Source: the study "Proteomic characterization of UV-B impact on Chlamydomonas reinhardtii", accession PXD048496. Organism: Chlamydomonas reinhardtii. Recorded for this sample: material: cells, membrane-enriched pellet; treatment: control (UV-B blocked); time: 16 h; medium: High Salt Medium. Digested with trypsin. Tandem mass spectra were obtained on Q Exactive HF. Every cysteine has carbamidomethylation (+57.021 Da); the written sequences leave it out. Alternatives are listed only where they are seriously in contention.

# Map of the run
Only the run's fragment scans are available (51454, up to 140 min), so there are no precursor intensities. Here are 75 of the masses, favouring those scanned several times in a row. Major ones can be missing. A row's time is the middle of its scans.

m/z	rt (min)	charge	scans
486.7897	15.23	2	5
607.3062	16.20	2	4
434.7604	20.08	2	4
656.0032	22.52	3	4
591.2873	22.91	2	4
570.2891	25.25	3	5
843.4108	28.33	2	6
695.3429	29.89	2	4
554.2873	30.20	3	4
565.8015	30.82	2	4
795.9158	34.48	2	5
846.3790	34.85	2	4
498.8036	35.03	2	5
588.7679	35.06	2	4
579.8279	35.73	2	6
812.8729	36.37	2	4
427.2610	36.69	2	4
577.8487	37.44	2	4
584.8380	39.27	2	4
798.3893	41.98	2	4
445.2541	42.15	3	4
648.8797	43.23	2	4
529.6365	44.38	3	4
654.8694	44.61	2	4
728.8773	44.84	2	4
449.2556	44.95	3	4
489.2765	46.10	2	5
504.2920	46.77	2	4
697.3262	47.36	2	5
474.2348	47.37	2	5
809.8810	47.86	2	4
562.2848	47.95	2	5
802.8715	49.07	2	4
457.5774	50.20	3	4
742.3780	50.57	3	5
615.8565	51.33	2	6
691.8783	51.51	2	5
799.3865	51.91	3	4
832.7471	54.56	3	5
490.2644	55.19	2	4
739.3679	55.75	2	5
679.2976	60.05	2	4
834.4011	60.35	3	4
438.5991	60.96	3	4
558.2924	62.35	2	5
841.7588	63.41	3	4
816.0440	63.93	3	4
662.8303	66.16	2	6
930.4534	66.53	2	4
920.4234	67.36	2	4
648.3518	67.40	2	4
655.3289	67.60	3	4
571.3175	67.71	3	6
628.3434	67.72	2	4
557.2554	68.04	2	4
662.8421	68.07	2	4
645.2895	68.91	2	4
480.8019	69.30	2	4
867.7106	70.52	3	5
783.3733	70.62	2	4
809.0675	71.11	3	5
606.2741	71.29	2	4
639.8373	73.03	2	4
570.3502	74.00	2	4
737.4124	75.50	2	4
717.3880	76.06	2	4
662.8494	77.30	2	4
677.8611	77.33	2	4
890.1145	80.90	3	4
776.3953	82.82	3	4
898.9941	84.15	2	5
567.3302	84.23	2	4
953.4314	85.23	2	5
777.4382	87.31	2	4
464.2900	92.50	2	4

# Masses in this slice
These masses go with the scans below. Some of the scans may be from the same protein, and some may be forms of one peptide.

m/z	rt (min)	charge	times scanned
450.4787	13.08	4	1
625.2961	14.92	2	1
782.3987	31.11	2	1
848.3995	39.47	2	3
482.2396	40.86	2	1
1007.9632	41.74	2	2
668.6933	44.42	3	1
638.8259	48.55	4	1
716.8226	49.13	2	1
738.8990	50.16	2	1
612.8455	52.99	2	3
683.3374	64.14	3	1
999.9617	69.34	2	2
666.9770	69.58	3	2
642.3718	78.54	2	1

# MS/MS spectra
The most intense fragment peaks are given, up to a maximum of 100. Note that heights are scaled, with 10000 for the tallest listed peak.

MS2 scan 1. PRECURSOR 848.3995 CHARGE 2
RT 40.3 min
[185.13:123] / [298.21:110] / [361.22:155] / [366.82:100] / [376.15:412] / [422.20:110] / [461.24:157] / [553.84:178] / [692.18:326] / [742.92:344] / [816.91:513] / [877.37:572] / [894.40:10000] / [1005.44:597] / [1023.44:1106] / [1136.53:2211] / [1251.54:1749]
Fragment ions:
y_3 +SVR 361.22
y_8 894.40
y_9 +E 1023.44
y_10 +L 1136.53
y_11 +D 1251.54
b_2 +AI 185.13
b_3 +L 298.21
y_8-NH3 877.37
y_9-H2O 1005.44
int. LM[Oxidation]D 376.15
Candidates, best first:
* AILM[Oxidation]DLEPGTM[Dioxidation]DSVR (confidence 85%)

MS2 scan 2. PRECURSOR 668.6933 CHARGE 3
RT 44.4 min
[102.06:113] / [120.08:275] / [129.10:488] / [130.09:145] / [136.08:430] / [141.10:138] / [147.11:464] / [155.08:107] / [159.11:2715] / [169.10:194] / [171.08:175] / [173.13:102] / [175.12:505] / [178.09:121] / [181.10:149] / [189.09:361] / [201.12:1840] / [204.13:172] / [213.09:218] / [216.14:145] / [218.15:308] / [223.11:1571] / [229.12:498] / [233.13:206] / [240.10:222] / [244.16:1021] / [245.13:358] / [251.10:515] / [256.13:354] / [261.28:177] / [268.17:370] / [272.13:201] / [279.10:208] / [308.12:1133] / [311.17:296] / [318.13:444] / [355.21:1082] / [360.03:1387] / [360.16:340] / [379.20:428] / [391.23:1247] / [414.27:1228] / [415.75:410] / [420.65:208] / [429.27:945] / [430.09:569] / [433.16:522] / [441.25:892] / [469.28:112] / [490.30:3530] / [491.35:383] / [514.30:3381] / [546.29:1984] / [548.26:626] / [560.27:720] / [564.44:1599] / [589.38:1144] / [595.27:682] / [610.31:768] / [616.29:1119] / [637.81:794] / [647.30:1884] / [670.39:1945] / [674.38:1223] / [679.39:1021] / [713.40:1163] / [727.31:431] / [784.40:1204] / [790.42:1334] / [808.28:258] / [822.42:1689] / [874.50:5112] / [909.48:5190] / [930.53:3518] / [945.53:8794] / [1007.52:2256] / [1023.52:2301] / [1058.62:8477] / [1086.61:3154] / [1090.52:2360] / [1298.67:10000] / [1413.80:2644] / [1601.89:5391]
Fragment ions:
y_1 +K 147.11
y_2 +A 218.15
y_5 +AEQ 546.29
y_6 +K 674.38
y_8 +SL 874.50
y_9 +A 945.53
y_10 +L 1058.62
y_14 1413.80
y_16 +TS 1601.89
y_18²⁺ +SE 909.48
y_1-H2O 129.10
y_1-NH3 130.09
y_2-NH3 201.12
y_13-NH3²⁺ 670.39
b_2-H2O 169.10
b_3-H2O 256.13
a_2 159.11
int. TS-H2O 171.08
int. TS 189.09
int. SET 318.13
imm E 102.06
Candidates, best first:
* SVSETSGANLLASLKAEQAK (confidence 99%)

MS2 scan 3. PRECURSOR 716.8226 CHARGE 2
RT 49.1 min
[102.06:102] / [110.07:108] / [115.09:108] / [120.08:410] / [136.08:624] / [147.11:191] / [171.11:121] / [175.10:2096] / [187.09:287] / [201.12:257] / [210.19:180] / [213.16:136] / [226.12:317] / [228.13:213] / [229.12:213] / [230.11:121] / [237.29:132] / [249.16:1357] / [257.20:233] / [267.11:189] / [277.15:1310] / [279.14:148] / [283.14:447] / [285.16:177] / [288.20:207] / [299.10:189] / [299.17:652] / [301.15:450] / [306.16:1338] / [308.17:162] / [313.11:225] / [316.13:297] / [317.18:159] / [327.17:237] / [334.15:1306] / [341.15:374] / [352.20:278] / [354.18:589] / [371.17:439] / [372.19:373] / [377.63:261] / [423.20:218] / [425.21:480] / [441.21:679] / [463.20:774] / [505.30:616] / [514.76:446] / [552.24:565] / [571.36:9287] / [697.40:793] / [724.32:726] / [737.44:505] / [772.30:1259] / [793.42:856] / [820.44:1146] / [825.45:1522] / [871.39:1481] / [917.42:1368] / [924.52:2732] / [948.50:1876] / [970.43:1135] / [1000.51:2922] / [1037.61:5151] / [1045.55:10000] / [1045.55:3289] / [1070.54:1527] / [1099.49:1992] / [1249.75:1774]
Fragment ions:
y_4 441.21
y_7 +SDE 772.30
y_8 +V 871.39
y_9 +V 970.43
y_10 +E 1099.49
b_2 +FW 334.15
b_3 +E 463.20
y_2-H2O 229.12
y_4-H2O 423.20
y_5-H2O 552.24
a_2 306.16
imm E 102.06
imm H 110.07
imm F 120.08
Candidates, best first:
* FWEVVSDEHGID (confidence 90%)

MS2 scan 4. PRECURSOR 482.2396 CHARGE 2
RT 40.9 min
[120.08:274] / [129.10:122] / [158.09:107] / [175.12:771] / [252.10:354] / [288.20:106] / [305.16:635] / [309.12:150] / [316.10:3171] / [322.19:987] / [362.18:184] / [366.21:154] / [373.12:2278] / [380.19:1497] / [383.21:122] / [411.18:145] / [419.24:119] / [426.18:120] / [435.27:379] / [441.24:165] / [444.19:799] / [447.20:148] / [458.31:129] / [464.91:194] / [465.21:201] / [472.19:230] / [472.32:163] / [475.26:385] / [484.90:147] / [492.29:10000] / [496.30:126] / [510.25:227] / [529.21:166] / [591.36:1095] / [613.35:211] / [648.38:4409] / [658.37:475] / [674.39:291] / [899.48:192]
Fragment ions:
y_1 +R 175.12
y_2 +F 322.19
y_3 +L 435.27
y_4 +G 492.29
y_5 +V 591.36
y_6 +G 648.38
b_3 +[Gln->pyro-Glu]-QGM[Oxidation] 316.10
b_4 +G 373.12
b_5 +V 472.19
b_6 +G 529.21
y_1-NH3 158.09
y_2-NH3 305.16
y_4-NH3 475.26
b_3-CH4SO 252.10
b_4-CH4SO 309.12
b_6-CH4SO 465.21
a_5 444.19
imm F 120.08
Candidates, best first:
* [Gln->pyro-Glu]-QGM[Oxidation]GVGLFR (confidence 99%)

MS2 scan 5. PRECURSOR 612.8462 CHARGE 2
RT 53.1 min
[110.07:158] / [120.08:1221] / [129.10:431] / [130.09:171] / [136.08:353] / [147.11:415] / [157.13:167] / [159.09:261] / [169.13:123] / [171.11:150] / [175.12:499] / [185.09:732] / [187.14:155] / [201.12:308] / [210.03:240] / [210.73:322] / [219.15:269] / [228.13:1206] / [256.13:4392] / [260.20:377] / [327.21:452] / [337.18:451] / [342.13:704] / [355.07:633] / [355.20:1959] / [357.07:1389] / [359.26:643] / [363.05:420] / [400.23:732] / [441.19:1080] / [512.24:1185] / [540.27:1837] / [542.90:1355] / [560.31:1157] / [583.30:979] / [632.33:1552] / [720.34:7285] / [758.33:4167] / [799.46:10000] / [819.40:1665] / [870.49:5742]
Fragment ions:
y_1 +K 147.11
y_2 +I 260.20
y_3 +V 359.26
y_7 799.46
y_7²⁺ 400.23
y_8 +A 870.49
b_2 +[Formyl]-VG 185.09
b_3 +A 256.13
b_4 +V 355.20
y_1-H2O 129.10
y_1-NH3 130.09
b_4-H2O 337.18
a_3 228.13
a_4 327.21
int. AV 171.11
int. PED 342.13
int. PEDV 441.19
int. PEDVV 540.27
Candidates, best first:
* [Formyl]-VGAVAPEDVVIK (confidence 85%)

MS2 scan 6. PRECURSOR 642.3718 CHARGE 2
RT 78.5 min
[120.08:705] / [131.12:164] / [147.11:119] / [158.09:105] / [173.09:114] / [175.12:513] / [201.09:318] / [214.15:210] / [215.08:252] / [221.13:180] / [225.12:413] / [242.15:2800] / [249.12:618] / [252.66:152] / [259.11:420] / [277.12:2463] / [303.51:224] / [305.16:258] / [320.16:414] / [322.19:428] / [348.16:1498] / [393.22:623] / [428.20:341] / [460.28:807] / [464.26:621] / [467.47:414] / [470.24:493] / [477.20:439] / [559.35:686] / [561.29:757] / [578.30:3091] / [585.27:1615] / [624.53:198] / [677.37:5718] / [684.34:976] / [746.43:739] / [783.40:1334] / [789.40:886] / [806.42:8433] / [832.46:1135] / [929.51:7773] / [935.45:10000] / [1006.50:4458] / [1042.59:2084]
Fragment ions:
y_1 +K 147.11
y_4 +DVV 460.28
y_5 +V 559.35
y_7 +SW 832.46
y_8 +P 929.51
y_9 +L 1042.59
b_2 +IQ 242.15
b_2-NH3 225.12
a_2 214.15
int. PSWV 470.24
int. PSWVD 585.27
int. PSWVDV 684.34
Candidates, best first:
* IQLPSWVDVVK (confidence 99%)

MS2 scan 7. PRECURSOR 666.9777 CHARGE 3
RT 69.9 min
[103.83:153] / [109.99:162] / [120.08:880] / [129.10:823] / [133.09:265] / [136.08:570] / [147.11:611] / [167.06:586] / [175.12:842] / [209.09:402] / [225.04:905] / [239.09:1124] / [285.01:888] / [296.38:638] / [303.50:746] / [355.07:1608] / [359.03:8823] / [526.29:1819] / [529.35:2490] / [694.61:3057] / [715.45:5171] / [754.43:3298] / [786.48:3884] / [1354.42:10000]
Fragment ions:
y_1 +R 175.12
y_5 529.35
y_7 +SV 715.45
y_8 +A 786.48
Candidates, best first:
* VM[Oxidation]DITDEDMM[Oxidation]ASVIAGIR (confidence 25%)
* VM[Oxidation]DITDEDM[Oxidation]MASVIAGIR (confidence 20%)
* VMDITDEDM[Oxidation]M[Oxidation]ASVIAGIR (confidence 15%)

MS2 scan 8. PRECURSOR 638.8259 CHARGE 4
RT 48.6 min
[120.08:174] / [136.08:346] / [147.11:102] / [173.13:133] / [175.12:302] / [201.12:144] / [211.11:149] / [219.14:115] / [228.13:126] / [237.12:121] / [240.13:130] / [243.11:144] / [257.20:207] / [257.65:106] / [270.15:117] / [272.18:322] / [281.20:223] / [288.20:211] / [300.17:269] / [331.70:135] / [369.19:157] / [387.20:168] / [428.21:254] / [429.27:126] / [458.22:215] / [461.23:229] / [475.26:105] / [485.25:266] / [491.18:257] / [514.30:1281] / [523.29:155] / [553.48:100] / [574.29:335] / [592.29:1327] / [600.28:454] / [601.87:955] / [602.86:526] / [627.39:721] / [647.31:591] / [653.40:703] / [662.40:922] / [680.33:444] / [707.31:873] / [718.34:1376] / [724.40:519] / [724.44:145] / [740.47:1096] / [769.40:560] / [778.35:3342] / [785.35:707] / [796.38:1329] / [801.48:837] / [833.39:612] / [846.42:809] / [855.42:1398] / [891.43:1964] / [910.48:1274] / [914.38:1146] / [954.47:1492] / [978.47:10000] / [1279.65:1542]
Fragment ions:
y_1 +R 175.12
y_6 647.31
y_7 +A 718.34
y_8 +H 855.42
y_8²⁺ 428.21
y_9 +V 954.47
y_15²⁺ 846.42
b_2 +LN 228.13
b_2-NH3 211.11
imm F 120.08
imm Y 136.08
Candidates, best first:
* LNQYLQTYDKAFIVHADNVGSR (confidence 90%)
Apparently also in the isolation window: LWSLADGSCLR (2+, m/z 639.32): y_2 288.20, b_2 300.17, b_3 387.20, y_5 592.29, y_6 707.31, y_7 778.35, y_8 891.43, y_9 978.47

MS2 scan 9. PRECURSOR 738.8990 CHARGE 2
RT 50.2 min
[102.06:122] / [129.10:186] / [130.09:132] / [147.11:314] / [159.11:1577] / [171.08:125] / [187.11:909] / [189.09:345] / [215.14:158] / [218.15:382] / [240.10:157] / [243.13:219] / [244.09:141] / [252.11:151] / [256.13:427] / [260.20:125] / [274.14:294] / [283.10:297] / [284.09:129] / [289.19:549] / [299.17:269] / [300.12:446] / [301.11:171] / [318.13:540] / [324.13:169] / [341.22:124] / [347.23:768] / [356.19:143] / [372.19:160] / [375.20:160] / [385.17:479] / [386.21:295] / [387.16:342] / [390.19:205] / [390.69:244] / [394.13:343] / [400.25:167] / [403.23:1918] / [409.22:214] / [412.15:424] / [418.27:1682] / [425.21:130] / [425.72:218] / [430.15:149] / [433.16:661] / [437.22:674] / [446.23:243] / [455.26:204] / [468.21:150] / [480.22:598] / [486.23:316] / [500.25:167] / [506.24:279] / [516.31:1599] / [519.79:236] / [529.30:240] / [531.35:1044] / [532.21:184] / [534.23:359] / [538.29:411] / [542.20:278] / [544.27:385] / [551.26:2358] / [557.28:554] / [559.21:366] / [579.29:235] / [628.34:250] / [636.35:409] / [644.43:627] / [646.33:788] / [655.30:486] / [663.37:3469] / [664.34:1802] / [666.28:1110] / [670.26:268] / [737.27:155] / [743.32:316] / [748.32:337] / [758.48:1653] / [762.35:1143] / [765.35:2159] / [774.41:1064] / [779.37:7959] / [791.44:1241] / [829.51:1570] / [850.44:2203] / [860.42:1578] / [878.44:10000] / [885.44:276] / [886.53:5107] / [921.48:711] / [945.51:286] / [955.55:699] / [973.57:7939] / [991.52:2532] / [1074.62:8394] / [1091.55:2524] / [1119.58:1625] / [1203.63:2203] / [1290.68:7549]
Against scan 2, this peptide measures about 527.27 Da lighter. Recurring here: scan 2's y_1. Shifted by that mass: that scan's y_8 to 347.23 (y_3 here), y_9 to 418.27 (y_4 here), y_10 to 531.35 (y_5 here), y_14 to 886.53 (y_9 here), y_16 to 1074.62 (y_11 here).
Fragment ions:
y_1 +K 147.11
y_2 +L 260.20
y_3 +S 347.23
y_4 +A 418.27
y_5 +L 531.35
y_6 +L 644.43
y_7 +N 758.48
y_8 +A 829.51
y_9 +G 886.53
y_10 +S 973.57
y_11 +T 1074.62
y_13 +SE 1290.68
b_2 +SV 187.11
b_3 +S 274.14
y_1-H2O 129.10
y_1-NH3 130.09
y_4-H2O 400.25
y_10-H2O 955.55
y_11-NH3²⁺ 529.30
b_3-H2O 256.13
b_4-H2O 385.17
a_2 159.11
int. ANL 299.17
int. SET-H2O 300.12
int. SET 318.13
int. NLL 341.22
int. GANL 356.19
imm E 102.06
Candidates, best first:
* SVSETSGANLLASLK (confidence 99%)
Apparently also in the isolation window: LGEHNIDVLEGNEQFINAAK (3+, m/z 737.70): y_2 218.15, y_3 289.19, y_4 403.23, b_4 437.22, y_5 516.31, b_5 551.26, b_6 664.34, b_7 779.37, y_7 791.44, b_8 878.44, b_9 991.52, y_10 1091.55

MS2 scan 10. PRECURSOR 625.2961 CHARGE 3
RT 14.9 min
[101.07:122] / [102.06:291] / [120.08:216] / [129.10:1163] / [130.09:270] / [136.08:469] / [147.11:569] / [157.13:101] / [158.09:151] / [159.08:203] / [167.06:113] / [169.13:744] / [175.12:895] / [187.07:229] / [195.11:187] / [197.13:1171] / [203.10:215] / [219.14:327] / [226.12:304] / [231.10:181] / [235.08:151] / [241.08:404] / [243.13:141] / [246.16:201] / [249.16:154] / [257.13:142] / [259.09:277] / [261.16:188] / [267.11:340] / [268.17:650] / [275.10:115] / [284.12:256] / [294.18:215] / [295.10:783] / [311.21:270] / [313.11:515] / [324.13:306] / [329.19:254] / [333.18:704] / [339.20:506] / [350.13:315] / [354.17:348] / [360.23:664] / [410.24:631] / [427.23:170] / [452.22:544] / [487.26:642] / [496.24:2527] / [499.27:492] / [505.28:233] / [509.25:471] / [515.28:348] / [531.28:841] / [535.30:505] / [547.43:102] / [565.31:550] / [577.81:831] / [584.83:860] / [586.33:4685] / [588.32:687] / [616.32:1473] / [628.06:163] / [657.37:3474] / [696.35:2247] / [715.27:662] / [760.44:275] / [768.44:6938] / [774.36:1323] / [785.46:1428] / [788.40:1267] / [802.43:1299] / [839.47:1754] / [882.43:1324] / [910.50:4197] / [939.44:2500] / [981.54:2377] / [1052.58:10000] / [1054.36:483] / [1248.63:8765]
Fragment ions:
y_1 +R 175.12
y_3 +KG 360.23
y_5 +PE 586.33
y_6 +A 657.37
y_6²⁺ 329.19
y_7 +K 785.46
y_9²⁺ +M[Oxidation]E 531.28
y_11²⁺ +GL 616.32
y_12²⁺ +C 696.35
b_3 +[Gln->pyro-Glu]-QLE 354.17
y_1-NH3 158.09
y_7-NH3 768.44
a_2 197.13
imm Q 101.07
imm E 102.06
Candidates, best first:
* [Gln->pyro-Glu]-QLEECGLM[Oxidation]EKAPEKGR (confidence 99%)

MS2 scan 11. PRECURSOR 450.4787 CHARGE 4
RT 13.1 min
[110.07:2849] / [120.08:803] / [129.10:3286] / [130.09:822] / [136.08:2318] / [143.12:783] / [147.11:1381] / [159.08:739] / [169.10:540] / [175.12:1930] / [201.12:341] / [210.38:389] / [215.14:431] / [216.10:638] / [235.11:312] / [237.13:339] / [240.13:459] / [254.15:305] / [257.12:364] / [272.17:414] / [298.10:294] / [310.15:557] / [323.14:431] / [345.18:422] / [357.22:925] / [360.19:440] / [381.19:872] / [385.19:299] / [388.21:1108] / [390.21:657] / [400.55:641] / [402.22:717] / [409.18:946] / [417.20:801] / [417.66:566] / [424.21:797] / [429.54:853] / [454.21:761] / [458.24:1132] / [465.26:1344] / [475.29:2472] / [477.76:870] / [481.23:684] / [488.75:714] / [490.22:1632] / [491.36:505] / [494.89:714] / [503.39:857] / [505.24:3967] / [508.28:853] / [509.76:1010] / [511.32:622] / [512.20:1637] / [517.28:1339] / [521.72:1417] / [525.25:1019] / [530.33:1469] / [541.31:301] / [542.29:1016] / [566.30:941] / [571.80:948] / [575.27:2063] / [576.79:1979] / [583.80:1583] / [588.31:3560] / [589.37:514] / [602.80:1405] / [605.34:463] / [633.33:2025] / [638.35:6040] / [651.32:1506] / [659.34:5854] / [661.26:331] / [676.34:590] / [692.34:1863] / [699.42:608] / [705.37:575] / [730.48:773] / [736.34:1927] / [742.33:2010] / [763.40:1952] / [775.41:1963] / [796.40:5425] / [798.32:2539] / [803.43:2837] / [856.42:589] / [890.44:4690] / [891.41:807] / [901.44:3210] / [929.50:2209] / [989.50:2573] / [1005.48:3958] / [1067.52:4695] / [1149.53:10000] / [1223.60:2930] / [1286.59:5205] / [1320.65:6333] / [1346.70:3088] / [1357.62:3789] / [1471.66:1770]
Fragment ions:
y_1 +K 147.11
y_4 +TQV 475.29
y_5 +Y 638.35
y_6 +H 775.41
y_6²⁺ 388.21
y_7 +D 890.44
y_8 +V 989.50
y_9 +C 1149.53
y_9²⁺ 575.27
y_10 +H 1286.59
y_10³⁺ 429.54
y_11 +A 1357.62
y_12 +N 1471.66
y_12²⁺ 736.34
y_1-H2O 129.10
y_1-NH3 130.09
b_6-NH3 633.33
int. NAH 323.14
imm H 110.07
imm Y 136.08
Candidates, best first:
* ILTNAHCVDHYTQVK (confidence 99%)

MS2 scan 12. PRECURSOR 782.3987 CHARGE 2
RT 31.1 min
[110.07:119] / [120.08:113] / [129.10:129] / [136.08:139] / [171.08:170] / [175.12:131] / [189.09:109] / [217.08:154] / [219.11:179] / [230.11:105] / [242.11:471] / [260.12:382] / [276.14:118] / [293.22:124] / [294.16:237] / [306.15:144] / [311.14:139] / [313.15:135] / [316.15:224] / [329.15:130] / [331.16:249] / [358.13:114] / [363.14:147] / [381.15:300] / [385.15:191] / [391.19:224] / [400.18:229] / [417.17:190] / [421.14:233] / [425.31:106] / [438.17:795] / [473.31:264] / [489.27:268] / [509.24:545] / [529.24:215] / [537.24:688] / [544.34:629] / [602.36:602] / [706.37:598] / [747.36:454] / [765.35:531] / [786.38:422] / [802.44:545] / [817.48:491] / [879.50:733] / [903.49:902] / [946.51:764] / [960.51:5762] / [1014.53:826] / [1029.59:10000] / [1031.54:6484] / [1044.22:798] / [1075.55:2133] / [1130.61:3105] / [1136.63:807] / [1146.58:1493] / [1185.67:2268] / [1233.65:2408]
Fragment ions:
y_4 473.31
y_5 +A 544.34
y_8 +SSV 817.48
y_9 +E 946.51
y_10 +E 1075.55
y_11 +A 1146.58
y_12 +S 1233.65
b_2 +TS 189.09
b_3 +A 260.12
b_4 +A 331.16
y_1-H2O 129.10
b_2-H2O 171.08
b_3-H2O 242.11
b_4-H2O 313.15
b_5-H2O 400.18
Candidates, best first:
* TSAASAEESSVANLVK (confidence 99%)

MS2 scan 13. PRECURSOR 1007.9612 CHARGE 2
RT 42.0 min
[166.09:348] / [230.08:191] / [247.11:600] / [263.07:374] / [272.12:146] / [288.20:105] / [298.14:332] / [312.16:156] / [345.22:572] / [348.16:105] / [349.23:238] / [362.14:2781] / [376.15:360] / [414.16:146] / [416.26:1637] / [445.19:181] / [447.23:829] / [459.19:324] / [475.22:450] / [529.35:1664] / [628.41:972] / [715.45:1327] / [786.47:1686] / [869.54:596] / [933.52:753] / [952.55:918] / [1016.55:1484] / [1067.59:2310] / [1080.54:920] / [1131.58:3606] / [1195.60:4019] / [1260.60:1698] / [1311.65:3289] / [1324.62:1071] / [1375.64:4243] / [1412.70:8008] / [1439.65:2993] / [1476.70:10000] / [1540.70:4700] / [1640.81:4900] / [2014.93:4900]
Fragment ions:
y_2 +IR 288.20
y_3 +G 345.22
y_4 +A 416.26
y_5 +I 529.35
y_6 +V 628.41
y_7 +S 715.45
y_10 +MM[Dioxidation]A 1080.54
y_12 +ED 1324.62
y_13 +D 1439.65
y_14 +T 1540.70
b_2 +VM[Oxidation] 247.11
b_3 +D 362.14
b_4 +I 475.22
b_3-CH4SO 298.14
a_4 447.23
int. M[Oxidation]DI 376.15
Candidates, best first:
* VM[Oxidation]DITDEDMM[Dioxidation]ASVIAGIR (confidence 55%)
* VM[Oxidation]DITDEDM[Dioxidation]MASVIAGIR (confidence 35%)

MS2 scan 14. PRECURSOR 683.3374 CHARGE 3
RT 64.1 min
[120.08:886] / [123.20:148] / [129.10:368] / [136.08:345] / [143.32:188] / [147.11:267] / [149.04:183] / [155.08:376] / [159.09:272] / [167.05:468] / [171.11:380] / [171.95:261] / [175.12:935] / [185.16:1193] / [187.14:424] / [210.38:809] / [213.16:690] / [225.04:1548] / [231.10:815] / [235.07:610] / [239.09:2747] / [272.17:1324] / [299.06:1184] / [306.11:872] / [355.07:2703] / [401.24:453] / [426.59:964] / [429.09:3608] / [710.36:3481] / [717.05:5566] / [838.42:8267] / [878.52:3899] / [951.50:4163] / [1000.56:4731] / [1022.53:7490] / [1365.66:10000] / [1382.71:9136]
Fragment ions:
y_1 +R 175.12
y_5 710.36
y_6 +Q 838.42
y_7 +I 951.50
y_8 +A 1022.53
b_2 +M[Oxidation]S 235.07
b_3 +A 306.11
imm F 120.08
Candidates, best first:
* M[Oxidation]SATFIGNSTAIQEMFKR (confidence 90%)

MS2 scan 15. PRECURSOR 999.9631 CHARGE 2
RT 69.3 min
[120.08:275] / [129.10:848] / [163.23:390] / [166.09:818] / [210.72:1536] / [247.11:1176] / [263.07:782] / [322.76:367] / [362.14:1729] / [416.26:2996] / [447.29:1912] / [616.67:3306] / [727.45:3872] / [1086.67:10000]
Fragment ions:
y_4 416.26
b_2 +VM[Oxidation] 247.11
b_3 +D 362.14
Candidates, best first:
* VM[Oxidation]DITDEDM[Oxidation]MASVIAGIR (confidence 30%)
* VM[Oxidation]DITDEDMM[Oxidation]ASVIAGIR (confidence 25%)

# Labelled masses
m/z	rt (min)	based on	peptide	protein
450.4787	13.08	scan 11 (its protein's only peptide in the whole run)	ILTNAHCVDHYTQVK	Protease Do-like PDZ domain-containing protein (A0A2K3D0A8) (rests on one peptide)
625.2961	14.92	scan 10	[Gln->pyro-Glu]-QLEECGLM[Oxidation]EKAPEKGR	Small ribosomal subunit protein eS19 (A8I403)
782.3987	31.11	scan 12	TSAASAEESSVANLVK	Uncharacterized protein (A0A2K3E0I6)
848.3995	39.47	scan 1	AILM[Oxidation]DLEPGTM[Dioxidation]DSVR	TUBB1
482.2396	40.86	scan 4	[Gln->pyro-Glu]-QGM[Oxidation]GVGLFR	Small ribosomal subunit protein eS19 (A8I403)
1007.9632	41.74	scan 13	VM[Oxidation]DITDEDMM[Dioxidation]ASVIAGIR (site uncertain)	60S acidic ribosomal protein P0 (A8J5Z0)
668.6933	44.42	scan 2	SVSETSGANLLASLKAEQAK	Uncharacterized protein (A0A2K3E0I6)
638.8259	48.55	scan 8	LNQYLQTYDKAFIVHADNVGSR	60S acidic ribosomal protein P0 (A8J5Z0)
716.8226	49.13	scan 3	FWEVVSDEHGID	TUBB1
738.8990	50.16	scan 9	SVSETSGANLLASLK	Uncharacterized protein (A0A2K3E0I6)
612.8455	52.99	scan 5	[Formyl]-VGAVAPEDVVIK	60S acidic ribosomal protein P0 (A8J5Z0)
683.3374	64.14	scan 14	M[Oxidation]SATFIGNSTAIQEMFKR	TUBB1
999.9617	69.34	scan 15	VM[Oxidation]DITDEDM[Oxidation]MASVIAGIR (only a guess)	60S acidic ribosomal protein P0 (A8J5Z0), if the peptide is right
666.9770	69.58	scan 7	VM[Oxidation]DITDEDMM[Oxidation]ASVIAGIR (only a guess)	60S acidic ribosomal protein P0 (A8J5Z0), if the peptide is right
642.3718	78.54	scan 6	IQLPSWVDVVK	Small ribosomal subunit protein eS19 (A8I403)

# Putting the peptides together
- Scans 1, 3 and 14: 3 peptides of Tubulin beta-1/beta-2 chain (TUBB1, P04690). These scans cover residues 20-31, 63-77 and 363-380 of its 443 residues.
- Scans 2, 9 and 12: 3 peptides of Uncharacterized protein (CHLRE_02g079800v5, A0A2K3E0I6). These scans cover residues 21-56 of its 150 residues.
- Scans 4, 6 and 10: 3 peptides of Small ribosomal subunit protein eS19 (CHLRE_02g106600v5, A8I403). These scans cover residues 31-41, 71-79 and 110-125 of its 150 residues.
- Scans 5, 8 and 13: 3 peptides of 60S acidic ribosomal protein P0 (CHLRE_12g520500v5, A8J5Z0). These scans cover residues 18-39, 121-132 and 211-228 of its 320 residues. Scans 7 and 15 may belong here too.